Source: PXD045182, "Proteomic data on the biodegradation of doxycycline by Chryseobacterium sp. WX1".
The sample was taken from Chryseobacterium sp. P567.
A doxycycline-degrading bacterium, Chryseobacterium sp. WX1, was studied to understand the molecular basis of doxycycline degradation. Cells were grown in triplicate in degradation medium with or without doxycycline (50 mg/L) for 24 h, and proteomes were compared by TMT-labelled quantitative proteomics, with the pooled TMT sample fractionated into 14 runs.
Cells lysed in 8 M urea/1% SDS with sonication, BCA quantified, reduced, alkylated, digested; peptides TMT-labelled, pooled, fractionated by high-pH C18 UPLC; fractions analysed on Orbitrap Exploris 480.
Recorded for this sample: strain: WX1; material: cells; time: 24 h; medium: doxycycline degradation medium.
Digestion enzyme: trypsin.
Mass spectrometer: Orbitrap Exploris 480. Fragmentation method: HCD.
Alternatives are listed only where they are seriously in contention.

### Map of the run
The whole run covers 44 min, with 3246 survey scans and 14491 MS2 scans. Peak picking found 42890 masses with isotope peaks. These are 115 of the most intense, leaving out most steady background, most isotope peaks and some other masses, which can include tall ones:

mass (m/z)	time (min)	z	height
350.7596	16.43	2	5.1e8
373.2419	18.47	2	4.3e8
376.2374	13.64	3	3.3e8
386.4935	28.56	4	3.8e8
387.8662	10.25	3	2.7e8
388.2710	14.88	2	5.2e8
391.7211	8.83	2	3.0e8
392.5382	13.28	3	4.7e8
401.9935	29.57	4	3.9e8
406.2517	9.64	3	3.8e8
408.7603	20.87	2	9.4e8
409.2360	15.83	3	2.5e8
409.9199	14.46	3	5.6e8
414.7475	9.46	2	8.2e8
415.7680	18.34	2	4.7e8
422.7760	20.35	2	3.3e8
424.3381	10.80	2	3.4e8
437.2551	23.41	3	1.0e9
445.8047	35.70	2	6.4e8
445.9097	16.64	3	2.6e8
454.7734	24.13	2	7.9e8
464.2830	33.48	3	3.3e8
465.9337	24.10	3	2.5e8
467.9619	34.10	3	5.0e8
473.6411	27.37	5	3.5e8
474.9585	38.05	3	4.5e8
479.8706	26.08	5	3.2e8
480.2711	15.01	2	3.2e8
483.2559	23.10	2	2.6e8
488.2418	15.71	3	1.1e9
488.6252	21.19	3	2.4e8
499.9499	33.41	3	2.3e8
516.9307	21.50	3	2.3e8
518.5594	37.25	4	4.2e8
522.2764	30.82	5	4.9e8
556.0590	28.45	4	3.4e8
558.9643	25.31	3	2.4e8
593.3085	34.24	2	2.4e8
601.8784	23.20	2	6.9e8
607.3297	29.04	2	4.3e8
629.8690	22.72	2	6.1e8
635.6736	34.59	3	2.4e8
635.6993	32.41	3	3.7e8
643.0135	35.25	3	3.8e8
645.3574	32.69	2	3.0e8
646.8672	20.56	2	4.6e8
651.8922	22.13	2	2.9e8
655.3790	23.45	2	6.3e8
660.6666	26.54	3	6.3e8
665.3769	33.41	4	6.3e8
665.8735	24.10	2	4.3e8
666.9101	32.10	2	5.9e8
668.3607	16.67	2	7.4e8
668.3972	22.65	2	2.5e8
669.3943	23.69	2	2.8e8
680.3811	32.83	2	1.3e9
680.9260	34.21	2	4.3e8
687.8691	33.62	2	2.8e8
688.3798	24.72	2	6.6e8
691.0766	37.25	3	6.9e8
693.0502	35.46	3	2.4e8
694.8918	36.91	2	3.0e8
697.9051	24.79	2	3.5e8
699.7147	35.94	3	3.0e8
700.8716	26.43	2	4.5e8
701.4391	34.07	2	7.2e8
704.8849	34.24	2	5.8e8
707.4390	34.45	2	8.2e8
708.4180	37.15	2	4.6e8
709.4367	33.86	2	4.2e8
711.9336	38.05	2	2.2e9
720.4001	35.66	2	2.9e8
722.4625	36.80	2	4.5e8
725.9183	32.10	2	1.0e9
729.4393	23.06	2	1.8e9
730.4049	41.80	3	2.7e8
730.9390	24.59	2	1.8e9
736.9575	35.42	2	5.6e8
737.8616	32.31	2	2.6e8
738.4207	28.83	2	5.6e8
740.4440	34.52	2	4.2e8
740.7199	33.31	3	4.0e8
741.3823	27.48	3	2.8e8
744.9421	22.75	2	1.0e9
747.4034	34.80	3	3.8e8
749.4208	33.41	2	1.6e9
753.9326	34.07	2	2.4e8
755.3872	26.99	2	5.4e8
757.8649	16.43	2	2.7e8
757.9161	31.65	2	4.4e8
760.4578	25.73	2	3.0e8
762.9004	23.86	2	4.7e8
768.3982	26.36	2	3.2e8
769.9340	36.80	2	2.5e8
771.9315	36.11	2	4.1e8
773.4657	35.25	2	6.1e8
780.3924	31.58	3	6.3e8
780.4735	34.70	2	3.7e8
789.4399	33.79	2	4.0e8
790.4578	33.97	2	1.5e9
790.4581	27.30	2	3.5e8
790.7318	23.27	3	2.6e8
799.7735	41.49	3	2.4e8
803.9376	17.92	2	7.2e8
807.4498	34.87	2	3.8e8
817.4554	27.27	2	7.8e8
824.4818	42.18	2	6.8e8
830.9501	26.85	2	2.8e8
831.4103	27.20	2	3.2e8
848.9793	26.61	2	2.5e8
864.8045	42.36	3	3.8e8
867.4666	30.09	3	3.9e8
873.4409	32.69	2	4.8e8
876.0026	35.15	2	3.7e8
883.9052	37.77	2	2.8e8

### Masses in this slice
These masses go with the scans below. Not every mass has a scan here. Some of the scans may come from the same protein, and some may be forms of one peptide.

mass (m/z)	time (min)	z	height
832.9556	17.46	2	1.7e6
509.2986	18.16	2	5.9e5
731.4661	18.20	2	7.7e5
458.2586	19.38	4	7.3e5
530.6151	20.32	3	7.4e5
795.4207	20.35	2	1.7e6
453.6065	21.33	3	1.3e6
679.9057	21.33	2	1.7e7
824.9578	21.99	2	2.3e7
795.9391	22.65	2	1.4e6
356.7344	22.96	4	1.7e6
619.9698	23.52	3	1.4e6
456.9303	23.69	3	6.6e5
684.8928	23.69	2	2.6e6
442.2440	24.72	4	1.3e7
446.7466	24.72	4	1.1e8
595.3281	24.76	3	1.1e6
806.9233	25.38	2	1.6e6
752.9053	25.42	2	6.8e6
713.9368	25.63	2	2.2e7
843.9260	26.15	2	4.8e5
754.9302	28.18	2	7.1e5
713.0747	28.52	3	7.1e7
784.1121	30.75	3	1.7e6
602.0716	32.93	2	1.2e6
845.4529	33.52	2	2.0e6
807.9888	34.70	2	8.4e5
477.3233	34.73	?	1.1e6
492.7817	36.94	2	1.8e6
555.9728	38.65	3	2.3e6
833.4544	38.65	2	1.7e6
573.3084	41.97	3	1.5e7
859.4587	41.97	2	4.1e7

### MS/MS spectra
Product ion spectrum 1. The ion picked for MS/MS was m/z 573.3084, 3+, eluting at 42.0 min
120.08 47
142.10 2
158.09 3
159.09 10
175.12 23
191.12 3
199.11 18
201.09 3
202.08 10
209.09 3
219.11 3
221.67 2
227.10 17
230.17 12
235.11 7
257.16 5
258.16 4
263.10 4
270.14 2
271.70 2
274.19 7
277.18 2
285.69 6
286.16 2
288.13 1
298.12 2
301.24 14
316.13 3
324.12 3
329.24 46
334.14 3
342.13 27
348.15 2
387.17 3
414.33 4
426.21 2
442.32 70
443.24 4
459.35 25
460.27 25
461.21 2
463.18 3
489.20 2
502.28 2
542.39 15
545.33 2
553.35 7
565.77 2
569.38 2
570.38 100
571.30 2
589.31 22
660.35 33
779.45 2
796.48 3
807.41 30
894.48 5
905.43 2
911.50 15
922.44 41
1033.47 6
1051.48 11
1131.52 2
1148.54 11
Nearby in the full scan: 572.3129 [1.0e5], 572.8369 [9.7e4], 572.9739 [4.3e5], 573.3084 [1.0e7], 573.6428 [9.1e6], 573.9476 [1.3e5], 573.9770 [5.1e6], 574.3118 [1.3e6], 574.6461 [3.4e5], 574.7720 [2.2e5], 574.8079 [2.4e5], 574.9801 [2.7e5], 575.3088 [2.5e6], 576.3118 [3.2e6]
Labelled peaks:
| m/z | ion |
|---|---|
| 175.12 | y1 |
| 274.19 | y2 |
| 460.27 | y3 |
| 589.31 | y4 |
| 660.35 | y5 |
| 807.41 | y6 |
| 922.44 | y7 |
| 1051.48 | y8 |
| 1148.54 | y9 |
| 329.24 | b1 |
| 442.32 | b2 |
| 570.38 | b3 |
| 796.48 | b5 |
| 911.50 | b6 |
| 158.09 | y1-NH3 |
| 257.16 | y2-NH3 |
| 443.24 | y3-NH3 |
| 571.30 | y4-H2O |
| 286.16 | y4-H2O++ |
| 1033.47 | y8-H2O |
| 565.77 | y9-H2O++ |
| 553.35 | b3-NH3 |
| 779.45 | b5-NH3 |
| 894.48 | b6-NH3 |
| 301.24 | a1 |
| 414.33 | a2 |
| 542.39 | a3 |
| 191.12 | internal FA-CO |
| 199.11 | internal PE-CO |
| 201.09 | internal AE |
| 209.09 | internal PE-H2O |
| 219.11 | internal FA |
| 227.10 | internal PE |
| 235.11 | internal DF-CO |
| 263.10 | internal DF |
| 288.13 | internal EW-CO |
| 298.12 | internal EW-H2O |
| 316.13 | internal EW |
| 324.12 | internal PED-H2O |
| 334.14 | internal DFA |
| 342.13 | internal PED |
| 348.15 | internal FAE |
| 387.17 | internal AEW |
| 463.18 | internal EDFA |
| 489.20 | internal PEDF |
| 120.08 | Imm-F |
| 159.09 | Imm-W |
| 230.17 | cleaved tag |
Peptide: (+229.16)-VLQPEDFAEWVR
Assignment confidence: 99%
Could also be: none found

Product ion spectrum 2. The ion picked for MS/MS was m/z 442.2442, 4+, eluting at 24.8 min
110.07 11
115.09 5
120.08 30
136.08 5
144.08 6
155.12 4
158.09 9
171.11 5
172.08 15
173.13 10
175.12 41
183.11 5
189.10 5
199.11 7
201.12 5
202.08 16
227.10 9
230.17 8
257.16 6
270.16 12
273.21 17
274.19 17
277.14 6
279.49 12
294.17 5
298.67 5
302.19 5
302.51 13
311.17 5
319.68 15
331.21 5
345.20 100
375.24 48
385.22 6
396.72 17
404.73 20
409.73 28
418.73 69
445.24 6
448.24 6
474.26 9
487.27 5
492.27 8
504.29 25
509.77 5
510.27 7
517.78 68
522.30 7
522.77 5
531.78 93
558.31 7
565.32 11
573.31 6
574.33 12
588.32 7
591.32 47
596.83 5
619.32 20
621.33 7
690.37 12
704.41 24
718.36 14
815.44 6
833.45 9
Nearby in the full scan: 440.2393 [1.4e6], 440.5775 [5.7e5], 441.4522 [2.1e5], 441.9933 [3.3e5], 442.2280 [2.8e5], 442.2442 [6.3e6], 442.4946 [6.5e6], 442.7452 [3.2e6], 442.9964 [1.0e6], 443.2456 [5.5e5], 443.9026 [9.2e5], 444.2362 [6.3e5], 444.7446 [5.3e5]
Labelled peaks: -
Peptide: unassigned

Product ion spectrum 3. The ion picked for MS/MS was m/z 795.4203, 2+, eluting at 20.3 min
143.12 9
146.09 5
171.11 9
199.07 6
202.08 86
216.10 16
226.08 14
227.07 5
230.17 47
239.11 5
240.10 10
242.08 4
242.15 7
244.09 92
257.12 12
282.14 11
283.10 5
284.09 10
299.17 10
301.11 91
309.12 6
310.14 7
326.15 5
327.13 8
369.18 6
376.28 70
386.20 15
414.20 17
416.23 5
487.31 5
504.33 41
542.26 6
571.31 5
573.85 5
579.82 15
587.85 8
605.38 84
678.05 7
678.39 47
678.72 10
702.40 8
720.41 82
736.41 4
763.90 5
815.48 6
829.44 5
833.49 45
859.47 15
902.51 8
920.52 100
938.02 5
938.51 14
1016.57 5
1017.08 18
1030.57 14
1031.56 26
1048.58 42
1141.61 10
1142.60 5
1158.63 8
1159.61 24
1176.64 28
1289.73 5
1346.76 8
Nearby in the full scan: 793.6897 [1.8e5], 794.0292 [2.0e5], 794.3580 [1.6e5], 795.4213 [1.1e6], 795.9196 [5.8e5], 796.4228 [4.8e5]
Labelled peaks:
| m/z | ion |
|---|---|
| 376.28 | y1 |
| 504.33 | y2 |
| 605.38 | y3 |
| 720.41 | y4 |
| 833.49 | y5 |
| 920.52 | y6 |
| 1048.58 | y7 |
| 1176.64 | y8 |
| 1289.73 | y9 |
| 1346.76 | y10 |
| 244.09 | b2 |
| 301.11 | b3 |
| 414.20 | b4 |
| 542.26 | b5 |
| 487.31 | y2-NH3 |
| 702.40 | y4-H2O |
| 815.48 | y5-H2O |
| 902.51 | y6-H2O |
| 1030.57 | y7-H2O |
| 1031.56 | y7-NH3 |
| 1158.63 | y8-H2O |
| 1159.61 | y8-NH3 |
| 579.82 | y8-H2O++ |
| 226.08 | b2-H2O |
| 227.07 | b2-NH3 |
| 283.10 | b3-H2O |
| 284.09 | b3-NH3 |
| 216.10 | a2 |
| 386.20 | a4 |
| 143.12 | internal GL-CO |
| 171.11 | internal GL |
| 242.15 | internal LQ |
| 257.12 | internal QQ |
| 299.17 | internal GLQ |
| 230.17 | cleaved tag |
Peptide: NEGLQQSLDTQK(+229.16)
Assignment confidence: 99%
Could also be: none found

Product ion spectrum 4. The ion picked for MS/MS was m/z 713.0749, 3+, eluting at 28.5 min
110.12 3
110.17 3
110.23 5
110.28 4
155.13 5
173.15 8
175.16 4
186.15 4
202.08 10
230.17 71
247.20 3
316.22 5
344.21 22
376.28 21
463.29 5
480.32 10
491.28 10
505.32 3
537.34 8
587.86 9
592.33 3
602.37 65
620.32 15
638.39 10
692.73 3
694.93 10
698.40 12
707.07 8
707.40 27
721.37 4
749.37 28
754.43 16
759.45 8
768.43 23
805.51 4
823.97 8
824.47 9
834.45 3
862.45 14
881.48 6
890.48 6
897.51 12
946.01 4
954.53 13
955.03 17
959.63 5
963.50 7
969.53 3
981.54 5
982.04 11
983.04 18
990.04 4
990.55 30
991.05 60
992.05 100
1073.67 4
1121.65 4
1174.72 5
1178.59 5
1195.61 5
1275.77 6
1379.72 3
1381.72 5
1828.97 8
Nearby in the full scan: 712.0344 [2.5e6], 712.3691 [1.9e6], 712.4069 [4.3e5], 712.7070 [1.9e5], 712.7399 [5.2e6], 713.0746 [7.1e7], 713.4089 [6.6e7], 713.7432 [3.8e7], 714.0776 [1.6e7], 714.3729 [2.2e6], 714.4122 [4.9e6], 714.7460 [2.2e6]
Labelled peaks:
| m/z | ion |
|---|---|
| 376.28 | y1 |
| 505.32 | y2 |
| 602.37 | y3 |
| 959.63 | y4 |
| 480.32 | y4++ |
| 1073.67 | y5 |
| 537.34 | y5++ |
| 1174.72 | y6 |
| 587.86 | y6++ |
| 1275.77 | y7 |
| 638.39 | y7++ |
| 694.93 | y8++ |
| 759.45 | y9++ |
| 823.97 | y10++ |
| 897.51 | y11++ |
| 344.21 | b1 |
| 491.28 | b2 |
| 620.32 | b3 |
| 749.37 | b4 |
| 862.45 | b5 |
| 963.50 | b6 |
| 1178.59 | b8 |
| 768.43 | b9++ |
| 881.48 | b11++ |
| 316.22 | a1 |
| 463.29 | a2 |
| 592.33 | a3 |
| 721.37 | a4 |
| 834.45 | a5 |
| 707.07 | precursor-H2O+++ |
| 707.40 | precursor-NH3+++ |
| 698.40 | internal NK(+229.16)PE |
| 230.17 | cleaved tag |
| 824.47 | y10++ isotope |
Peptide: (+229.16)-NFEEITTNK(+229.16)PEK(+229.16)
Assignment confidence: 99%
Could also be: none found

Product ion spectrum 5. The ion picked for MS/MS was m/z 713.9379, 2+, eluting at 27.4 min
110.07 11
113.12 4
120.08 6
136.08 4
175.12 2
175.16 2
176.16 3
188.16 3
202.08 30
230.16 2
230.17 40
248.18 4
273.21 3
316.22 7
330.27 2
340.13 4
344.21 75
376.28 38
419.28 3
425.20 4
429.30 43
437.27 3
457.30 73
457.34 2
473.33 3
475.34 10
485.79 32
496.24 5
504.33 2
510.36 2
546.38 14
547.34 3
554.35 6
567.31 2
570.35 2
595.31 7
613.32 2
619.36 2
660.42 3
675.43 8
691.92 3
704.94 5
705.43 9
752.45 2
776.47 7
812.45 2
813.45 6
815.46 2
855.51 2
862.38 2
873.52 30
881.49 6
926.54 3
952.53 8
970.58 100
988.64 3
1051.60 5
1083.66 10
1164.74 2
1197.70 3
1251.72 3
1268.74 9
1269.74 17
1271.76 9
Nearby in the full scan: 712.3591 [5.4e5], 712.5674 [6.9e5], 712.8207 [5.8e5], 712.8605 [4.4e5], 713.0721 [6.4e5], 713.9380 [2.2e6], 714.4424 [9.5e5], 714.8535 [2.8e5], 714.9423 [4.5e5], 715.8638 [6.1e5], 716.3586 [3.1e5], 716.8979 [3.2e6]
Labelled peaks:
| m/z | ion |
|---|---|
| 376.28 | y1 |
| 475.34 | y2 |
| 546.38 | y3 |
| 675.43 | y4 |
| 776.47 | y5 |
| 873.52 | y6 |
| 437.27 | y6++ |
| 970.58 | y7 |
| 485.79 | y7++ |
| 1083.66 | y8 |
| 344.21 | b1 |
| 457.30 | b2 |
| 554.35 | b3 |
| 752.45 | b5 |
| 881.49 | b6 |
| 952.53 | b7 |
| 1051.60 | b8 |
| 855.51 | y6-H2O |
| 316.22 | a1 |
| 429.30 | a2 |
| 704.94 | precursor-H2O++ |
| 705.43 | precursor-NH3++ |
| 425.20 | internal PPTE |
| 496.24 | internal PPTEA |
| 595.31 | internal PPTEAV |
| 230.17 | cleaved tag |
Peptide: (+229.16)-NLPPTEAVK(+229.16)
Assignment confidence: 99%
Could also be: none found

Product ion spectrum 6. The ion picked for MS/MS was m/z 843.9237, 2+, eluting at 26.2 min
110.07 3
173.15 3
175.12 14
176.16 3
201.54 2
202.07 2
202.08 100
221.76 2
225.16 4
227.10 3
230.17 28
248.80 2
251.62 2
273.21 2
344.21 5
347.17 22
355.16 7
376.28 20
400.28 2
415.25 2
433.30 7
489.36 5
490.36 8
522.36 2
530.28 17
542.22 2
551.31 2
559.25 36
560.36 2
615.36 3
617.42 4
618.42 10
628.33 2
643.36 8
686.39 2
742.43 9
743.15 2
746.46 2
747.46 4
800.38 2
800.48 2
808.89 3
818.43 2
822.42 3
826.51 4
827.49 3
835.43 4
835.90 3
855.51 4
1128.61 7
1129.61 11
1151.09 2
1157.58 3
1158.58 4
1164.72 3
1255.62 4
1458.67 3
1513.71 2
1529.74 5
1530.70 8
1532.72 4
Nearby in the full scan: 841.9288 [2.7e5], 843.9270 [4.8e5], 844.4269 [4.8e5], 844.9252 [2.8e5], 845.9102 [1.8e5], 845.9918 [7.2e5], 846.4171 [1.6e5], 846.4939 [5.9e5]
Labelled peaks:
| m/z | ion |
|---|---|
| 175.12 | y1 |
| 347.17 | y3 |
| 559.25 | y5 |
| 1157.58 | y11 |
| 344.21 | b1 |
| 415.25 | b2 |
| 530.28 | b3 |
| 643.36 | b4 |
| 742.43 | b5 |
| 855.51 | b6 |
| 1128.61 | b9 |
| 542.22 | y5-NH3 |
| 230.17 | cleaved tag |
Peptide: (+229.16)-NADIVIGTDPDGDR
Assignment confidence: 90%
Could also be: none found

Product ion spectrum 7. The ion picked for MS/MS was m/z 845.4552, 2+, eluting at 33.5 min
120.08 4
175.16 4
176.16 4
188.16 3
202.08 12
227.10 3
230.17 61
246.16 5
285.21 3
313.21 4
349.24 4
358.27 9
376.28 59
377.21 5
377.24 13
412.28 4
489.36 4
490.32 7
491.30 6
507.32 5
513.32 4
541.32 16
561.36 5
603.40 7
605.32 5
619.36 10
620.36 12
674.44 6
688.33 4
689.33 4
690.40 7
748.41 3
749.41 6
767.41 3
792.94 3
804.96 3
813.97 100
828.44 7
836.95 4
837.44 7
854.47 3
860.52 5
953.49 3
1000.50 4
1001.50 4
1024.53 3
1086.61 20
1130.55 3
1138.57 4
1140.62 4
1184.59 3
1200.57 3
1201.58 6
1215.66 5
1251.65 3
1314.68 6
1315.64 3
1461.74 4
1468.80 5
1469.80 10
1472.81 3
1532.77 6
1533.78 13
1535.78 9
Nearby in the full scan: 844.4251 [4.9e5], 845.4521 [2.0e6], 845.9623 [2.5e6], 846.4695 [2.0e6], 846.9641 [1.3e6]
Labelled peaks:
| m/z | ion |
|---|---|
| 376.28 | y1 |
| 507.32 | y2 |
| 837.44 | y5 |
| 1000.50 | y6 |
| 1200.57 | y8 |
| 377.24 | b1 |
| 490.32 | b2 |
| 561.36 | b3 |
| 690.40 | b4 |
| 358.27 | y1-H2O |
| 349.24 | a1 |
| 120.08 | Imm-F |
| 230.17 | cleaved tag |
| 1001.50 | y6 isotope |
Peptide: (+229.16)-FIAEYSNEMK(+229.16)
Assignment confidence: 90%
Could also be: none found

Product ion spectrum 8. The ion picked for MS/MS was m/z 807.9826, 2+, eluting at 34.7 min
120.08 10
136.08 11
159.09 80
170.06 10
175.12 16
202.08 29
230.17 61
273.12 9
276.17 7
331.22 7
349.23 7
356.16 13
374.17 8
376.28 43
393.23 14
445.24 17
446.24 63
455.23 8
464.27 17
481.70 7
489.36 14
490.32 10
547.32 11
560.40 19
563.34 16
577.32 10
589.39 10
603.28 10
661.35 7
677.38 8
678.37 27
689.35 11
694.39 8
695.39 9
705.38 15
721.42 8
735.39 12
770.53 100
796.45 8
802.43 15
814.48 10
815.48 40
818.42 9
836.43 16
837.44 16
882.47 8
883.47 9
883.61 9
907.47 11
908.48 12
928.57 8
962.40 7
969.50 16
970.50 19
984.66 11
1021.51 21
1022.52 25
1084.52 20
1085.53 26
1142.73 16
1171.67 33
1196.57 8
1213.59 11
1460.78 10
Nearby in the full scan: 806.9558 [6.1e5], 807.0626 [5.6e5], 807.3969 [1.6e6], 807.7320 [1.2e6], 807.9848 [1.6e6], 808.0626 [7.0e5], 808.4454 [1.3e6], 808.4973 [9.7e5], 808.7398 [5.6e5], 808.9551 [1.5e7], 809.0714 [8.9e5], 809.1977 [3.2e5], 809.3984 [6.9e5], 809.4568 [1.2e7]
Labelled peaks:
| m/z | ion |
|---|---|
| 376.28 | y1 |
| 489.36 | y2 |
| 560.40 | y3 |
| 770.53 | y5 |
| 883.61 | y6 |
| 984.66 | y7 |
| 1142.73 | y9 |
| 273.12 | b3 |
| 374.17 | b4 |
| 356.16 | b4-H2O |
| 455.23 | b5-H2O |
| 230.17 | cleaved tag |
Peptide: TGNTVSATIPIALK(+229.16)
Assignment confidence: 99%
Could also be: none found

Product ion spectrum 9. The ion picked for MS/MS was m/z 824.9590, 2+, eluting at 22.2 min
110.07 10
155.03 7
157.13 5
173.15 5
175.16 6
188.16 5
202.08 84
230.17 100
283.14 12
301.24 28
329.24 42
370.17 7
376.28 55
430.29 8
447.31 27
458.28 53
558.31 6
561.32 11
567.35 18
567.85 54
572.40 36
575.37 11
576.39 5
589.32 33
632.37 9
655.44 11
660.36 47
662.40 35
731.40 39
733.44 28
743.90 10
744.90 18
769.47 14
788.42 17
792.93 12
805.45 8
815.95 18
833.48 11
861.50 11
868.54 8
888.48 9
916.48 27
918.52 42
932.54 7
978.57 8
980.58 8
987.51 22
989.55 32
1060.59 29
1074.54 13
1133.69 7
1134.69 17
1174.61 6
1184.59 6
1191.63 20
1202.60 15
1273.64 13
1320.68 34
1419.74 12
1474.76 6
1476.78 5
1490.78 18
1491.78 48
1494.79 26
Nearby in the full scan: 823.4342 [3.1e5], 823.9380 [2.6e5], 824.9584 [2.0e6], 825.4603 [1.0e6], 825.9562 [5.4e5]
Labelled peaks:
| m/z | ion |
|---|---|
| 376.28 | y1 |
| 447.31 | y2 |
| 575.37 | y3 |
| 662.40 | y4 |
| 733.44 | y5 |
| 861.50 | y6 |
| 918.52 | y7 |
| 989.55 | y8 |
| 1060.59 | y9 |
| 1191.63 | y10 |
| 1320.68 | y11 |
| 329.24 | b1 |
| 458.28 | b2 |
| 589.32 | b3 |
| 660.36 | b4 |
| 731.40 | b5 |
| 788.42 | b6 |
| 916.48 | b7 |
| 987.51 | b8 |
| 1074.54 | b9 |
| 1202.60 | b10 |
| 1273.64 | b11 |
| 1174.61 | y10-NH3 |
| 1184.59 | b10-H2O |
| 301.24 | a1 |
| 430.29 | a2 |
| 561.32 | a3 |
| 632.37 | a4 |
| 888.48 | a7 |
| 815.95 | precursor-H2O++ |
| 230.17 | cleaved tag |
Peptide: (+229.16)-VEMAAGQASQAK(+229.16)
Assignment confidence: 99%
Could also be: none found

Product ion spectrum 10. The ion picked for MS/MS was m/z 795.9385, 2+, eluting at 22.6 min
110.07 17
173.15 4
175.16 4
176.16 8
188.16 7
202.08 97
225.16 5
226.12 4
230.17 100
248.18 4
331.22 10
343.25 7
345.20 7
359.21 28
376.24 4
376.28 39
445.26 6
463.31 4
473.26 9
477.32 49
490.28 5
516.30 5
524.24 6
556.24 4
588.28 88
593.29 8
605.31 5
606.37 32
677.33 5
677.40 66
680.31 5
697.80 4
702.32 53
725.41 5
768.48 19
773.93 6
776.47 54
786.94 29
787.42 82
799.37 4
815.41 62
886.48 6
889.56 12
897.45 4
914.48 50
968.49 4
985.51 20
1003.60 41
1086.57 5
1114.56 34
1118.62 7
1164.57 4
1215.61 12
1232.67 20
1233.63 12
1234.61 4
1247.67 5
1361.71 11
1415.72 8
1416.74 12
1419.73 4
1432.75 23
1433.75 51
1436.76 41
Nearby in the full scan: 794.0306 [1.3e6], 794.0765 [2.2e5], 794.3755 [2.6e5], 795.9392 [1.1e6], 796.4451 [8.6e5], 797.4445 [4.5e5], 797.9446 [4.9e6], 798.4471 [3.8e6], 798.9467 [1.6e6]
Labelled peaks:
| m/z | ion |
|---|---|
| 376.28 | y1 |
| 477.32 | y2 |
| 606.37 | y3 |
| 677.40 | y4 |
| 776.47 | y5 |
| 889.56 | y6 |
| 1003.60 | y7 |
| 1118.62 | y8 |
| 1232.67 | y9 |
| 359.21 | b1 |
| 473.26 | b2 |
| 588.28 | b3 |
| 702.32 | b4 |
| 815.41 | b5 |
| 914.48 | b6 |
| 985.51 | b7 |
| 1114.56 | b8 |
| 1215.61 | b9 |
| 897.45 | b6-NH3 |
| 968.49 | b7-NH3 |
| 331.22 | a1 |
| 445.26 | a2 |
| 886.48 | a6 |
| 1086.57 | a8 |
| 786.94 | precursor-H2O++ |
| 787.42 | precursor-NH3++ |
| 230.17 | cleaved tag |
Peptide: (+229.16)-ENDNIVAETK(+229.16)
Assignment confidence: 99%
Could also be: none found

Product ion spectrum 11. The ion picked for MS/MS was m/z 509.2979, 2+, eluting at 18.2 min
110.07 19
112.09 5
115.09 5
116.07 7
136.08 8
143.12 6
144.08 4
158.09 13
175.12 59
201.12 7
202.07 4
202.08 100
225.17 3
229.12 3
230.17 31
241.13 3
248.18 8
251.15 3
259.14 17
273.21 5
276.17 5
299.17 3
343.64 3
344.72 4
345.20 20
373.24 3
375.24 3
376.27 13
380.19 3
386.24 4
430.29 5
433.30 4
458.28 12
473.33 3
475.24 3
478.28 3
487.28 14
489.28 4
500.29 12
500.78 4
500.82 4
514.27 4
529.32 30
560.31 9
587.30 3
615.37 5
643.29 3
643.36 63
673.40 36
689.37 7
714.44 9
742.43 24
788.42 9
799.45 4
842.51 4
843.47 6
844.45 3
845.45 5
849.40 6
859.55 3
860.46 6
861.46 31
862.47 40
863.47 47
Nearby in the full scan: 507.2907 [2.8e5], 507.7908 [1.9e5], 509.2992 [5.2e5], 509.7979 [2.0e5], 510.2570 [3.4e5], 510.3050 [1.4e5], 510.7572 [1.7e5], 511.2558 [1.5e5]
Labelled peaks:
| m/z | ion |
|---|---|
| 175.12 | y1 |
| 276.17 | y2 |
| 375.24 | y3 |
| 489.28 | y4 |
| 560.31 | y5 |
| 673.40 | y6 |
| 345.20 | b1 |
| 458.28 | b2 |
| 529.32 | b3 |
| 643.36 | b4 |
| 742.43 | b5 |
| 158.09 | y1-NH3 |
| 259.14 | y2-NH3 |
| 430.29 | a2 |
| 615.37 | a4 |
| 714.44 | a5 |
| 500.29 | precursor-H2O++ |
| 500.78 | precursor-NH3++ |
| 201.12 | internal VT |
| 299.17 | internal LAN |
| 112.09 | Imm-R-NH3 |
| 230.17 | cleaved tag |
Peptide: (+229.16)-DLANVTR
Assignment confidence: 99%
Could also be: none found

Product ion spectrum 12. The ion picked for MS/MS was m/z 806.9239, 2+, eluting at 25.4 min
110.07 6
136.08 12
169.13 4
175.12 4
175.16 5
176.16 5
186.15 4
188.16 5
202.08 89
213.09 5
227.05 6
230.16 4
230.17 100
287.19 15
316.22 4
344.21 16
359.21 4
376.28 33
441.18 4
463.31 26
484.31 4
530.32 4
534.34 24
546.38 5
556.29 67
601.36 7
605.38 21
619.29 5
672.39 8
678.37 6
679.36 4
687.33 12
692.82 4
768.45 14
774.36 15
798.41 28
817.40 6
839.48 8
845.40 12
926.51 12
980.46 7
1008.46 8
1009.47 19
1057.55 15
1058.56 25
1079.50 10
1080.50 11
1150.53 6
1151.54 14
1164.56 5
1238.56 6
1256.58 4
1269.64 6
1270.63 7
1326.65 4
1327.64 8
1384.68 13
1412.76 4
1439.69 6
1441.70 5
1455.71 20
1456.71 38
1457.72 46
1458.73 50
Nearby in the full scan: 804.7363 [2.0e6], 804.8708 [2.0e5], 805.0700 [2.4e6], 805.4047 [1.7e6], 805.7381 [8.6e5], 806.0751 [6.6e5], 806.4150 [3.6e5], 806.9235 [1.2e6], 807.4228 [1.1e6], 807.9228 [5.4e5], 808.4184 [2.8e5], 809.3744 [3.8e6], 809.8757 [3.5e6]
Labelled peaks:
| m/z | ion |
|---|---|
| 376.28 | y1 |
| 463.31 | y2 |
| 534.34 | y3 |
| 605.38 | y4 |
| 768.45 | y5 |
| 839.48 | y6 |
| 926.51 | y7 |
| 1057.55 | y8 |
| 1269.64 | y10 |
| 1326.65 | y11 |
| 287.19 | b1 |
| 344.21 | b2 |
| 556.29 | b4 |
| 687.33 | b5 |
| 774.36 | b6 |
| 845.40 | b7 |
| 1008.46 | b8 |
| 1079.50 | b9 |
| 1150.53 | b10 |
| 316.22 | a2 |
| 817.40 | a7 |
| 980.46 | a8 |
| 798.41 | precursor-NH3++ |
| 136.08 | Imm-Y |
| 230.17 | cleaved tag |
| 1080.50 | b9 isotope |
Peptide: (+229.16)-GGPN(+0.98)MSAYAASK(+229.16)
Assignment confidence: 98%
Could also be: none found

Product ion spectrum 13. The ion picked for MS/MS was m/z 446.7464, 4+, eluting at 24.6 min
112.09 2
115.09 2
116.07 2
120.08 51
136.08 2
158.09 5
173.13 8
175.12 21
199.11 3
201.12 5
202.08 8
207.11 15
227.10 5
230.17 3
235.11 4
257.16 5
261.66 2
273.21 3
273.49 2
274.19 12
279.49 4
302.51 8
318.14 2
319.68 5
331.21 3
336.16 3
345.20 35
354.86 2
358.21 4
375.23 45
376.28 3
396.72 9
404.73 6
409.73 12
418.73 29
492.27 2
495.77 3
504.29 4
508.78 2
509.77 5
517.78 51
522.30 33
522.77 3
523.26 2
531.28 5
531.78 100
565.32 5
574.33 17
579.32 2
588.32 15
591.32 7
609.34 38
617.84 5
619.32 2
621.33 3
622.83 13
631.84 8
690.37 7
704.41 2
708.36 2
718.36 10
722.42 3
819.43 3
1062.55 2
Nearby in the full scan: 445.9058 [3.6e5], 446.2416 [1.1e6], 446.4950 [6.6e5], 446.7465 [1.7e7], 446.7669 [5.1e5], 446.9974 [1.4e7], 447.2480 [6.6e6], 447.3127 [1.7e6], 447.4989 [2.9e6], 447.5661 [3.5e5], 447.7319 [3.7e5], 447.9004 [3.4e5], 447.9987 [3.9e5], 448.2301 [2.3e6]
Labelled peaks:
| m/z | ion |
|---|---|
| 175.12 | y1 |
| 274.19 | y2 |
| 375.23 | y3 |
| 522.30 | y4 |
| 261.66 | y4++ |
| 609.34 | y5 |
| 722.42 | y6 |
| 345.20 | b1 |
| 319.68 | b3++ |
| 418.73 | b5++ |
| 279.49 | b5+++ |
| 1062.55 | b7 |
| 531.78 | b7++ |
| 354.86 | b7+++ |
| 588.32 | b8++ |
| 631.84 | b9++ |
| 158.09 | y1-NH3 |
| 257.16 | y2-NH3 |
| 358.21 | y3-NH3 |
| 504.29 | y4-H2O |
| 591.32 | y5-H2O |
| 704.41 | y6-H2O |
| 621.33 | b3-NH3 |
| 819.43 | b5-NH3 |
| 409.73 | b5-H2O++ |
| 522.77 | b7-H2O++ |
| 579.32 | b8-H2O++ |
| 622.83 | b9-H2O++ |
| 173.13 | internal LS-CO |
| 199.11 | internal PT |
| 201.12 | internal LS |
| 207.11 | internal SF-CO |
| 227.10 | internal PE |
| 235.11 | internal SF |
| 318.14 | internal SFT-H2O |
| 336.16 | internal SFT |
| 492.27 | internal HRPT |
| 112.09 | Imm-R-NH3 |
| 120.08 | Imm-F |
| 230.17 | cleaved tag |
Peptide: (+229.16)-DHRPTPELSFTVR
Assignment confidence: 99%
Could also be: none found

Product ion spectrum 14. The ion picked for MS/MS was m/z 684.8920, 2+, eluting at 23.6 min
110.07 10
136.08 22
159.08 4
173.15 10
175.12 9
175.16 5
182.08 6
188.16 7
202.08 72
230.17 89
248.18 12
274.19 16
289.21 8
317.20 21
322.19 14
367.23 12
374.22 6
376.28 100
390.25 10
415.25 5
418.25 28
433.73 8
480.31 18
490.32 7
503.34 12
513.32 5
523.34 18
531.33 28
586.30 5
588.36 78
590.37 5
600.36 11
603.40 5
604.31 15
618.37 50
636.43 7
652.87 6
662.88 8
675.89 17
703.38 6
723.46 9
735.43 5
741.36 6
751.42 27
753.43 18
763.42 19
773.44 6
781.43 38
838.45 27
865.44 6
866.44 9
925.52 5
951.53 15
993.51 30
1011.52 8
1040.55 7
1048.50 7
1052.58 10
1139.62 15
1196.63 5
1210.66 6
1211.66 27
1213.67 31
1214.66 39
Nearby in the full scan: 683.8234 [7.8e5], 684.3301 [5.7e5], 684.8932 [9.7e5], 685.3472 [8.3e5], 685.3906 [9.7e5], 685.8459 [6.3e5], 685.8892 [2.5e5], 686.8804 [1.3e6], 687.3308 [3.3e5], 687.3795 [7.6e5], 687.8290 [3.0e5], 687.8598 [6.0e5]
Labelled peaks:
| m/z | ion |
|---|---|
| 376.28 | y1 |
| 588.36 | y3 |
| 751.42 | y4 |
| 838.45 | y5 |
| 951.53 | y6 |
| 1052.58 | y7 |
| 317.20 | b1 |
| 418.25 | b2 |
| 531.33 | b3 |
| 618.37 | b4 |
| 781.43 | b5 |
| 993.51 | b7 |
| 513.32 | b3-H2O |
| 600.36 | b4-H2O |
| 763.42 | b5-H2O |
| 289.21 | a1 |
| 390.25 | a2 |
| 503.34 | a3 |
| 590.37 | a4 |
| 753.43 | a5 |
| 675.89 | precursor-H2O++ |
| 136.08 | Imm-Y |
| 230.17 | cleaved tag |
Peptide: (+229.16)-STLSYPDK(+229.16)
Assignment confidence: 99%
Could also be: none found

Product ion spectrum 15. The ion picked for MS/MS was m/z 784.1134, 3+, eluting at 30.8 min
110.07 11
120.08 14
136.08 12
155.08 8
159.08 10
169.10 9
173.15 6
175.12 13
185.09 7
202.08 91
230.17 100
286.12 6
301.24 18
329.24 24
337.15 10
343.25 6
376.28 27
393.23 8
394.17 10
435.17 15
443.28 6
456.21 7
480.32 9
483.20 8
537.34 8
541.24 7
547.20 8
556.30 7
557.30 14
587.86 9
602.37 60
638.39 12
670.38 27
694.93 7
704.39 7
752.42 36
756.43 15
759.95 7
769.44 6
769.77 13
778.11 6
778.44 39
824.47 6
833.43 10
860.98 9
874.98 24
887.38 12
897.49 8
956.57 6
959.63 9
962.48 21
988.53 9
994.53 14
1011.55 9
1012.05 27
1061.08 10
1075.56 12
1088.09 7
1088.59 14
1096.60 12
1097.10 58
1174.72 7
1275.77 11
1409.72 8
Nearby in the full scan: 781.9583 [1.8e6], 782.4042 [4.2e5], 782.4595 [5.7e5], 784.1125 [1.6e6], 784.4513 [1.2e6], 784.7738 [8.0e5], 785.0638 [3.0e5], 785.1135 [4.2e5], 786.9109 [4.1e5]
Compared with scan 4, this peptide measures about 213.12 Da heavier. Shared peaks include scan 4's y4, y4++, y5++, y6, y6++, y7, y7++ and y8++. Shifted by that mass, divided by the ion's charge: scan 4's b2 to 704.39 (b4 here), b3 to 833.43 (b5 here), b4 to 962.48 (b6 here), b5 to 1075.56 (b7 here), b9++ to 874.98 (b11++ here).
Labelled peaks:
| m/z | ion |
|---|---|
| 376.28 | y1 |
| 602.37 | y3 |
| 959.63 | y4 |
| 480.32 | y4++ |
| 537.34 | y5++ |
| 1174.72 | y6 |
| 587.86 | y6++ |
| 1275.77 | y7 |
| 638.39 | y7++ |
| 694.93 | y8++ |
| 1011.55 | y13++ |
| 329.24 | b1 |
| 443.28 | b2 |
| 704.39 | b4 |
| 833.43 | b5 |
| 962.48 | b6 |
| 1075.56 | b7 |
| 874.98 | b11++ |
| 301.24 | a1 |
| 778.11 | precursor-H2O+++ |
| 778.44 | precursor-NH3+++ |
| 120.08 | Imm-F |
| 230.17 | cleaved tag |
Peptide: (+229.16)-VNNFEEITTNK(+229.16)PEK(+229.16)
Assignment confidence: 99%
Could also be: none found

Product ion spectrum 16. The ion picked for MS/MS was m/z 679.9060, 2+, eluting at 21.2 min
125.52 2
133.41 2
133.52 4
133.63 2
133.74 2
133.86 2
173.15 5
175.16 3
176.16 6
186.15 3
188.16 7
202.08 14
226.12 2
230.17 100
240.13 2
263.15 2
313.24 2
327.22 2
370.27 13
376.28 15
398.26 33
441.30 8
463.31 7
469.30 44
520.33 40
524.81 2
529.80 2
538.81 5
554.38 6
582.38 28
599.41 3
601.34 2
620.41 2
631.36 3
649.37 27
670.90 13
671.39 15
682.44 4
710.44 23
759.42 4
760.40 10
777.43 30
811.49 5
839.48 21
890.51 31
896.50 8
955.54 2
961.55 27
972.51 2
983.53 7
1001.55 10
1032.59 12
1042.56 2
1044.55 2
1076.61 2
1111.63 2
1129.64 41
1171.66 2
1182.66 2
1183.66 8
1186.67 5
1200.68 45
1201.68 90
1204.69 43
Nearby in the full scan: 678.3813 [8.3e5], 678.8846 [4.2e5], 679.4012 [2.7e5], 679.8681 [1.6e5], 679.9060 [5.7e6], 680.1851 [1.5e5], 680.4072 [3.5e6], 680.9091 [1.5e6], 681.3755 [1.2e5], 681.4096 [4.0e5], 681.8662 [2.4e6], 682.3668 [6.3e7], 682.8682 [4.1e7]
Labelled peaks:
| m/z | ion |
|---|---|
| 376.28 | y1 |
| 463.31 | y2 |
| 520.33 | y3 |
| 649.37 | y4 |
| 777.43 | y5 |
| 890.51 | y6 |
| 961.55 | y7 |
| 1032.59 | y8 |
| 327.22 | b1 |
| 398.26 | b2 |
| 469.30 | b3 |
| 582.38 | b4 |
| 710.44 | b5 |
| 839.48 | b6 |
| 896.50 | b7 |
| 983.53 | b8 |
| 631.36 | y4-H2O |
| 759.42 | y5-H2O |
| 760.40 | y5-NH3 |
| 370.27 | a2 |
| 441.30 | a3 |
| 554.38 | a4 |
| 682.44 | a5 |
| 811.49 | a6 |
| 955.54 | a8 |
| 670.90 | precursor-H2O++ |
| 671.39 | precursor-NH3++ |
| 230.17 | cleaved tag |
Peptide: (+229.16)-PAALQEGSK(+229.16)
Assignment confidence: 99%
Could also be: none found

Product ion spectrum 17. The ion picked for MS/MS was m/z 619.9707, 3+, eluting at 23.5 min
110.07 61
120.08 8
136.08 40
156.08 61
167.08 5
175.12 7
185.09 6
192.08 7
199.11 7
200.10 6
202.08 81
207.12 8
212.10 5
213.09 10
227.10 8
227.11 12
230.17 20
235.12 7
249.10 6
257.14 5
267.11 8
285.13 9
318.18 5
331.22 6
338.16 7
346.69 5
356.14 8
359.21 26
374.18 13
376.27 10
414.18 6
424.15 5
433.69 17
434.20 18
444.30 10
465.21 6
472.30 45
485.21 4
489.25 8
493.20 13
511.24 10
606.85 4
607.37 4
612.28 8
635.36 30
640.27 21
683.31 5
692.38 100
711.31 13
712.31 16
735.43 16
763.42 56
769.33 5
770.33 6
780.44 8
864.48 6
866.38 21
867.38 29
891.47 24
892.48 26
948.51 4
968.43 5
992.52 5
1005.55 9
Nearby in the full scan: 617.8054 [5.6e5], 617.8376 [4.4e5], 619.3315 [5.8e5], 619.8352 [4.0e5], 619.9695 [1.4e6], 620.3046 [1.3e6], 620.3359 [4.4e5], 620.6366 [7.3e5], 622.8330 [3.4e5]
Labelled peaks:
| m/z | ion |
|---|---|
| 156.08 | y1 |
| 227.11 | y2 |
| 374.18 | y3 |
| 511.24 | y4 |
| 769.33 | y6 |
| 866.38 | y7 |
| 433.69 | y7++ |
| 612.28 | y11++ |
| 359.21 | b1 |
| 472.30 | b2 |
| 635.36 | b3 |
| 692.38 | b4 |
| 763.42 | b5 |
| 891.47 | b6 |
| 992.52 | b7 |
| 331.22 | a1 |
| 444.30 | a2 |
| 607.37 | a3 |
| 735.43 | a5 |
| 199.11 | internal TP |
| 200.10 | internal AQ |
| 227.10 | internal PE |
| 249.10 | internal EH-H2O |
| 257.14 | internal HF-CO |
| 267.11 | internal EH |
| 285.13 | internal HF |
| 356.14 | internal PEE |
| 414.18 | internal EHF |
| 485.21 | internal EHFA |
| 493.20 | internal PEEH |
| 640.27 | internal PEEHF |
| 711.31 | internal PEEHFA |
| 110.07 | Imm-H |
| 120.08 | Imm-F |
| 136.08 | Imm-Y |
| 230.17 | cleaved tag |
| 434.20 | y7++ isotope |
| 892.48 | b6 isotope |
Peptide: (+229.16)-EIYGAQTPEEHFAH
Assignment confidence: 99%
Could also be: none found

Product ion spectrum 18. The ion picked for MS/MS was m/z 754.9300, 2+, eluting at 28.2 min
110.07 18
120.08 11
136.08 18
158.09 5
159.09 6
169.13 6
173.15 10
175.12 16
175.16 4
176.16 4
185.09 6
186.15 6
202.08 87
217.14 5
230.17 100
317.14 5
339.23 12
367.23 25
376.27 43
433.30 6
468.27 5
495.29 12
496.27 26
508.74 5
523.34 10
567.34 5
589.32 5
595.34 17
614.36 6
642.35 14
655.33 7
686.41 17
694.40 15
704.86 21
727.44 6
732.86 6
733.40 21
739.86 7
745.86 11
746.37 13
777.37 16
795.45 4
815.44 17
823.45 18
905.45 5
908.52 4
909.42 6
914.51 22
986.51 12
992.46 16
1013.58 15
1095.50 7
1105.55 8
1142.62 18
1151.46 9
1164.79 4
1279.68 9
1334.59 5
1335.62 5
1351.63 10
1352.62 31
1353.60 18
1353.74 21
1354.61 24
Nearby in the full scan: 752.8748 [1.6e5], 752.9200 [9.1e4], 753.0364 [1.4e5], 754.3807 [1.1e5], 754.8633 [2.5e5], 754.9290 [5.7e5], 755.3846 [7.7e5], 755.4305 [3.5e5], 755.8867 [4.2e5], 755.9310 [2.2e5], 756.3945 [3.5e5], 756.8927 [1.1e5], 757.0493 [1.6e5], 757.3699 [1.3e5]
Labelled peaks:
| m/z | ion |
|---|---|
| 376.27 | y1 |
| 523.34 | y2 |
| 686.41 | y3 |
| 815.44 | y4 |
| 914.51 | y5 |
| 1013.58 | y6 |
| 1142.62 | y7 |
| 367.23 | b1 |
| 496.27 | b2 |
| 595.34 | b3 |
| 694.40 | b4 |
| 823.45 | b5 |
| 986.51 | b6 |
| 339.23 | a1 |
| 468.27 | a2 |
| 567.34 | a3 |
| 795.45 | a5 |
| 110.07 | Imm-H |
| 120.08 | Imm-F |
| 136.08 | Imm-Y |
| 230.17 | cleaved tag |
Peptide: (+229.16)-HEVVEYFK(+229.16)
Assignment confidence: 99%
Could also be: none found

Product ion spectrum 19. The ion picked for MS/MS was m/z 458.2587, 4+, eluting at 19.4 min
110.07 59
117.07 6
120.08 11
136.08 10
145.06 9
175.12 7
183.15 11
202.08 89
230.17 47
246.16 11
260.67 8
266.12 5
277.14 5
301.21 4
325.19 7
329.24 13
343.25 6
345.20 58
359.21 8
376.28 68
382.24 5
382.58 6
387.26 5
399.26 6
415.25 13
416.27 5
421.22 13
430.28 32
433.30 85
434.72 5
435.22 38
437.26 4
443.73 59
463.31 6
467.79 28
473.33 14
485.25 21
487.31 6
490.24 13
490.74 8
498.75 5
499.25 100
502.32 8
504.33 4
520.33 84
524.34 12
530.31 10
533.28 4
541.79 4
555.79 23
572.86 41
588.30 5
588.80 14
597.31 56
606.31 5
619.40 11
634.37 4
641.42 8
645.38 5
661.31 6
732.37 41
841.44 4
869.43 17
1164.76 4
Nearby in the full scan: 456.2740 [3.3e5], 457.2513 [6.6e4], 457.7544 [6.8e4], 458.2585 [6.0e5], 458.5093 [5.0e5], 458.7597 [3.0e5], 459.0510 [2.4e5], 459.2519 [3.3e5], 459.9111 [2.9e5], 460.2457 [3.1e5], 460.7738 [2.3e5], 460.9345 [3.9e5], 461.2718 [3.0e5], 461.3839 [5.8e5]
Labelled peaks:
| m/z | ion |
|---|---|
| 376.28 | y1 |
| 433.30 | y2 |
| 520.33 | y3 |
| 260.67 | y3++ |
| 619.40 | y4 |
| 329.24 | b1 |
| 416.27 | b2 |
| 530.31 | b3 |
| 732.37 | b5 |
| 869.43 | b6 |
| 435.22 | b6++ |
| 499.25 | b7++ |
| 555.79 | b8++ |
| 606.31 | b9++ |
| 490.24 | b7-H2O++ |
| 490.74 | b7-NH3++ |
| 597.31 | b9-H2O++ |
| 502.32 | a3 |
| 841.44 | a6 |
| 117.07 | internal SG-CO |
| 145.06 | internal SG |
| 266.12 | internal HQ |
| 110.07 | Imm-H |
| 230.17 | cleaved tag |
Peptide: (+229.16)-VSNSDHQLTVSGK(+229.16)
Assignment confidence: 99%
Could also be: none found

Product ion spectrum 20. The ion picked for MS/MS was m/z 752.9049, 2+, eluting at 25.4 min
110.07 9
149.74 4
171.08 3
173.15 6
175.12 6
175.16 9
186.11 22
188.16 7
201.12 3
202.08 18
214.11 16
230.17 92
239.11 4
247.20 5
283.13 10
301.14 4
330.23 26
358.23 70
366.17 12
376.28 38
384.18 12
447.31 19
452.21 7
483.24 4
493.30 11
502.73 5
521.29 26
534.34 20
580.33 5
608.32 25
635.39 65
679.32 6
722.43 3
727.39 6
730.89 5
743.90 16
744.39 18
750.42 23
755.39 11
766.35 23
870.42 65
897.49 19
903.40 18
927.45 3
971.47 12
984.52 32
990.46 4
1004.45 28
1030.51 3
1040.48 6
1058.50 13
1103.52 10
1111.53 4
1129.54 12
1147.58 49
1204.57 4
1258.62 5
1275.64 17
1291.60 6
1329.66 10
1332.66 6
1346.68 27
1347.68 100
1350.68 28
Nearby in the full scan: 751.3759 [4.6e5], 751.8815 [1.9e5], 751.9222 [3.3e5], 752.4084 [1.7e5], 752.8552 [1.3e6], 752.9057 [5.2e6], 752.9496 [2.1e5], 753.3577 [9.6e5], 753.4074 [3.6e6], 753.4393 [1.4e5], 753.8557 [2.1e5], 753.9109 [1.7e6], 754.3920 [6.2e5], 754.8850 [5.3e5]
Labelled peaks:
| m/z | ion |
|---|---|
| 376.28 | y1 |
| 447.31 | y2 |
| 534.34 | y3 |
| 635.39 | y4 |
| 750.42 | y5 |
| 897.49 | y6 |
| 984.52 | y7 |
| 1147.58 | y8 |
| 358.23 | b1 |
| 521.29 | b2 |
| 608.32 | b3 |
| 755.39 | b4 |
| 870.42 | b5 |
| 971.47 | b6 |
| 1058.50 | b7 |
| 1129.54 | b8 |
| 1040.48 | b7-H2O |
| 1111.53 | b8-H2O |
| 330.23 | a1 |
| 493.30 | a2 |
| 580.33 | a3 |
| 727.39 | a4 |
| 1030.51 | a7 |
| 743.90 | precursor-H2O++ |
| 744.39 | precursor-NH3++ |
| 230.17 | cleaved tag |
Peptide: (+229.16)-QYSFDTSAK(+229.16)
Assignment confidence: 99%
Could also be: none found

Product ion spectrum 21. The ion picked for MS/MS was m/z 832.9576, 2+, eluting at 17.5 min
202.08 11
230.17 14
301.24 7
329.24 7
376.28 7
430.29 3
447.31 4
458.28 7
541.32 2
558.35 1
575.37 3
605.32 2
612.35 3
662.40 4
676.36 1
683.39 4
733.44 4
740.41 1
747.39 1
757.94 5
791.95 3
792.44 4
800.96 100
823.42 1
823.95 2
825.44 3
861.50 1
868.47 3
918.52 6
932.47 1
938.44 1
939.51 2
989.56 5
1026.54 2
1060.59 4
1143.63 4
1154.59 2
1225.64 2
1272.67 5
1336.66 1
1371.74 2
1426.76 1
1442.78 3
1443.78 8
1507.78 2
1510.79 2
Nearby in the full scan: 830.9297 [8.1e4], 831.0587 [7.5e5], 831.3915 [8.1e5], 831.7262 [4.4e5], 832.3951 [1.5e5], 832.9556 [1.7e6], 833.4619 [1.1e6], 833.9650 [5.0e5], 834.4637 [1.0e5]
Compared with scan 9, this peptide measures about 16.00 Da heavier. Recurring here: scan 9's y2, y3, y4, y5, y6, y7, y8 and y9. Moved by the same mass: scan 9's b3 to 605.32, b4 to 676.36, b5 to 747.39, b7 to 932.47, y11 to 1336.66.
Labelled peaks:
| m/z | ion |
|---|---|
| 376.28 | y1 |
| 447.31 | y2 |
| 575.37 | y3 |
| 662.40 | y4 |
| 733.44 | y5 |
| 861.50 | y6 |
| 918.52 | y7 |
| 989.56 | y8 |
| 1060.59 | y9 |
| 1336.66 | y11 |
| 329.24 | b1 |
| 458.28 | b2 |
| 605.32 | b3 |
| 676.36 | b4 |
| 747.39 | b5 |
| 932.47 | b7 |
| 558.35 | y3-NH3 |
| 1143.63 | y10-CH4SO |
| 1272.67 | y11-CH4SO |
| 541.32 | b3-CH4SO |
| 612.35 | b4-CH4SO |
| 683.39 | b5-CH4SO |
| 740.41 | b6-CH4SO |
| 868.47 | b7-CH4SO |
| 939.51 | b8-CH4SO |
| 1026.54 | b9-CH4SO |
| 1154.59 | b10-CH4SO |
| 1225.64 | b11-CH4SO |
| 301.24 | a1 |
| 430.29 | a2 |
| 800.96 | precursor-CH4SO++ |
| 823.95 | precursor-H2O++ |
| 230.17 | cleaved tag |
Peptide: (+229.16)-VEM(+15.99)AAGQASQAK(+229.16)
Assignment confidence: 99%
Could also be: none found

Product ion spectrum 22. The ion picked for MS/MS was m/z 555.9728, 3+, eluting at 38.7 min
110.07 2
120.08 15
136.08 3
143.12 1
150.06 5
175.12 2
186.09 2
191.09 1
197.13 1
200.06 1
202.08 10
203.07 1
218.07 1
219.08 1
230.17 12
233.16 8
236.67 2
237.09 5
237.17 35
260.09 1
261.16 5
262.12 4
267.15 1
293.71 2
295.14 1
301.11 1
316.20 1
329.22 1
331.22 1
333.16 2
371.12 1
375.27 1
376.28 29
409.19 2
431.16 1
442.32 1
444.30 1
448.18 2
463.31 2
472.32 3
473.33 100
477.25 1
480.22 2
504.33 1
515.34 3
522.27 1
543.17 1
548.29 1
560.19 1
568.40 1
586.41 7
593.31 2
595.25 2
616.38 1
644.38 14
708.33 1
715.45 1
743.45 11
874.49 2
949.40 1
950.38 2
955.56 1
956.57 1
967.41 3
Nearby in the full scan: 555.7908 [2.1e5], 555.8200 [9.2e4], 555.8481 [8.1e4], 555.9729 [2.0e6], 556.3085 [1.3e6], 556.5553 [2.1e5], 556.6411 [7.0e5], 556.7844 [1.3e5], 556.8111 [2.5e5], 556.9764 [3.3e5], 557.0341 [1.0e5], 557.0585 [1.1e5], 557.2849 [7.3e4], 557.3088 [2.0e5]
Labelled peaks:
| m/z | ion |
|---|---|
| 376.28 | y1 |
| 473.33 | y2 |
| 237.17 | y2++ |
| 586.41 | y3 |
| 293.71 | y3++ |
| 261.16 | b2 |
| 522.27 | b4 |
| 593.31 | b5 |
| 708.33 | b6 |
| 967.41 | b9 |
| 568.40 | y3-H2O |
| 949.40 | b9-H2O |
| 950.38 | b9-NH3 |
| 233.16 | a2 |
| 186.09 | internal NA |
| 203.07 | internal DS |
| 260.09 | internal SDG |
| 262.12 | internal FN |
| 267.15 | internal FF-CO |
| 295.14 | internal FF |
| 301.11 | internal NAD |
| 333.16 | internal FNA |
| 409.19 | internal FFN |
| 448.18 | internal FNAD |
| 480.22 | internal FFNA |
| 120.08 | Imm-F |
| 230.17 | cleaved tag |
Peptide: LFFNADSDGILPK(+229.16)
Assignment confidence: 99%
Could also be: none found

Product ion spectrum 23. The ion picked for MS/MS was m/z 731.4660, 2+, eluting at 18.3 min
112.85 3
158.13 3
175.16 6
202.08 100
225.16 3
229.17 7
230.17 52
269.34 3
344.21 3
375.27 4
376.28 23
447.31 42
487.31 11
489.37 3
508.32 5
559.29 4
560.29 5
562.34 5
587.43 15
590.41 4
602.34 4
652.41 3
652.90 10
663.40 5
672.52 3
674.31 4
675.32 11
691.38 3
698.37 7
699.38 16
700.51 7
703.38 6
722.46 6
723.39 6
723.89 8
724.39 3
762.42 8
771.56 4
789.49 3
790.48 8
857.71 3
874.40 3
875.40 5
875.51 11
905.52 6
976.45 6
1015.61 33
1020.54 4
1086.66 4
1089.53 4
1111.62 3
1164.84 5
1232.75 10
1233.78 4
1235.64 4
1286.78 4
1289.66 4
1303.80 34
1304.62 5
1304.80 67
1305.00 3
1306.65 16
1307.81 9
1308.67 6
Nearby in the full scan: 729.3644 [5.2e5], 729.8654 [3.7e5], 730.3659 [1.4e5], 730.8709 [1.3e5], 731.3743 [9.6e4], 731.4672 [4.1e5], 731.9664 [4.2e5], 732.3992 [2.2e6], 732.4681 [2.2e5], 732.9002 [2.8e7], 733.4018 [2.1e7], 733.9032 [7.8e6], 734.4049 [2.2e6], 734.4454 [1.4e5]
Labelled peaks:
| m/z | ion |
|---|---|
| 376.28 | y1 |
| 447.31 | y2 |
| 562.34 | y3 |
| 691.38 | y4 |
| 762.42 | y5 |
| 875.51 | y6 |
| 587.43 | b1 |
| 700.51 | b2 |
| 771.56 | b3 |
| 1015.61 | b5 |
| 508.32 | b5++ |
| 1086.66 | b6 |
| 672.52 | a2 |
| 722.46 | precursor-H2O++ |
| 230.17 | cleaved tag |
Peptide: (+229.16)-K(+229.16)IAEDAK(+229.16)
Assignment confidence: 90%
Could also be: none found

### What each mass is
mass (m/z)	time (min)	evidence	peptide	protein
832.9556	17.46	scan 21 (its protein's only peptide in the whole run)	(+229.16)-VEM(+15.99)AAGQASQAK(+229.16)	Biotin/lipoyl-binding protein (A0A411DIS1) (rests on one peptide)
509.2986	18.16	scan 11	(+229.16)-DLANVTR	Dihydrodipicolinate synthase family protein (A0A411DL42)
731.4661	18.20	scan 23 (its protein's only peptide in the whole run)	(+229.16)-K(+229.16)IAEDAK(+229.16)	prmC (rests on one peptide)
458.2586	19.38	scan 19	(+229.16)-VSNSDHQLTVSGK(+229.16)	rplB
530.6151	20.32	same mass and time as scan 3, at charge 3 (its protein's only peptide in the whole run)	NEGLQQSLDTQK(+229.16)	DNA recombination protein RmuC (A0A411DNS2) (rests on one peptide)
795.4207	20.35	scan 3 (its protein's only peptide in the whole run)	NEGLQQSLDTQK(+229.16)	DNA recombination protein RmuC (A0A411DNS2) (rests on one peptide)
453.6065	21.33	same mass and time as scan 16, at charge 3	(+229.16)-PAALQEGSK(+229.16)	Iron-sulfur cluster carrier protein (A0A0N0IUN5)
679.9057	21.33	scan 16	(+229.16)-PAALQEGSK(+229.16)	Iron-sulfur cluster carrier protein (A0A0N0IUN5)
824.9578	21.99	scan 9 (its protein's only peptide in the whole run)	(+229.16)-VEMAAGQASQAK(+229.16)	Biotin/lipoyl-binding protein (A0A411DIS1) (rests on one peptide)
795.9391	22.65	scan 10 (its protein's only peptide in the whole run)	(+229.16)-ENDNIVAETK(+229.16)	Thioesterase (A0A0N0ZXF0) (rests on one peptide)
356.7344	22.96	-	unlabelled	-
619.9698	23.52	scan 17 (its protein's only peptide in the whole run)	(+229.16)-EIYGAQTPEEHFAH	NAD(P)H-dependent oxidoreductase (A0A411DLQ3) (rests on one peptide)
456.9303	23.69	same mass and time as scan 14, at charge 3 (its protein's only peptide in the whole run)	(+229.16)-STLSYPDK(+229.16)	Efflux RND transporter periplasmic adaptor subunit (A0AAD0YX19) (rests on one peptide)
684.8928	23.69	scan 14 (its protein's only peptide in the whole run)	(+229.16)-STLSYPDK(+229.16)	Efflux RND transporter periplasmic adaptor subunit (A0AAD0YX19) (rests on one peptide)
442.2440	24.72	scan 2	unlabelled	-
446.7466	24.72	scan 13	(+229.16)-DHRPTPELSFTVR	Phospho-sugar mutase (A0AAD0YTC9)
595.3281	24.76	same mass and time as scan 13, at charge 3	(+229.16)-DHRPTPELSFTVR	Phospho-sugar mutase (A0AAD0YTC9)
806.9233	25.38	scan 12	(+229.16)-GGPN(+0.98)MSAYAASK(+229.16)	3-ketoacyl-ACP reductase (A0AAD0YZP6)
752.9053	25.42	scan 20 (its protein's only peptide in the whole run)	(+229.16)-QYSFDTSAK(+229.16)	Outer membrane protein beta-barrel domain-containing protein (A0A411DJK1) (rests on one peptide)
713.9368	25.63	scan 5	(+229.16)-NLPPTEAVK(+229.16)	Iron-sulfur cluster carrier protein (A0A0N0IUN5)
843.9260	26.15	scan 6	(+229.16)-NADIVIGTDPDGDR	Phospho-sugar mutase (A0AAD0YTC9)
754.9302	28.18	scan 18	(+229.16)-HEVVEYFK(+229.16)	a variant or close relative of Dihydrodipicolinate synthase family protein (A0A411DL42)
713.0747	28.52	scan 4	(+229.16)-NFEEITTNK(+229.16)PEK(+229.16)	rplB
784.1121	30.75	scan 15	(+229.16)-VNNFEEITTNK(+229.16)PEK(+229.16)	rplB
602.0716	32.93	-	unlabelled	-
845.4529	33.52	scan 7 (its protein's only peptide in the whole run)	(+229.16)-FIAEYSNEMK(+229.16)	nudK (rests on one peptide)
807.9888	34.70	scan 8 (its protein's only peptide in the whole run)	TGNTVSATIPIALK(+229.16)	Ketoacyl-ACP synthase III (A0AAD1DVX0) (rests on one peptide)
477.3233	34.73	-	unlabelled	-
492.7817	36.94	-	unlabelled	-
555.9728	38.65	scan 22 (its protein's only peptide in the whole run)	LFFNADSDGILPK(+229.16)	SufE family protein (A0A1Z3W6A3) (rests on one peptide)
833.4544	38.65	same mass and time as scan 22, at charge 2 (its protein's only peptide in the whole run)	LFFNADSDGILPK(+229.16)	SufE family protein (A0A1Z3W6A3) (rests on one peptide)
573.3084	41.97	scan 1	(+229.16)-VLQPEDFAEWVR	3-ketoacyl-ACP reductase (A0AAD0YZP6)
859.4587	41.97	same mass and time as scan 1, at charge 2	(+229.16)-VLQPEDFAEWVR	3-ketoacyl-ACP reductase (A0AAD0YZP6)

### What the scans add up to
- Scans 1 and 12: 2 peptides of 3-ketoacyl-ACP reductase (EG352_20690, A0AAD0YZP6, Chryseobacterium indologenes). These scans cover residues 147-158 and 205-216 of its 237 residues.
- Scans 4, 15 and 19: 3 peptides of Large ribosomal subunit protein uL2 (rplB, A0A1Z3W7B8, Chryseobacterium indologenes). These scans cover residues 18-31 and 195-207 of its 273 residues.
- Scans 5 and 16: 2 peptides of Iron-sulfur cluster carrier protein (AOB46_17680, A0A0N0IUN5, Chryseobacterium indologenes). These scans cover residues 318-326 and 348-356 of its 369 residues.
- Scans 6 and 13: 2 peptides of Phospho-sugar mutase (EG352_04050, A0AAD0YTC9, Chryseobacterium indologenes). These scans cover residues 120-132 and 287-300 of its 571 residues.
- Scans 11 and 18: 2 peptides of Dihydrodipicolinate synthase family protein (EU348_07825, A0A411DL42, Chryseobacterium indologenes) or of its close relatives.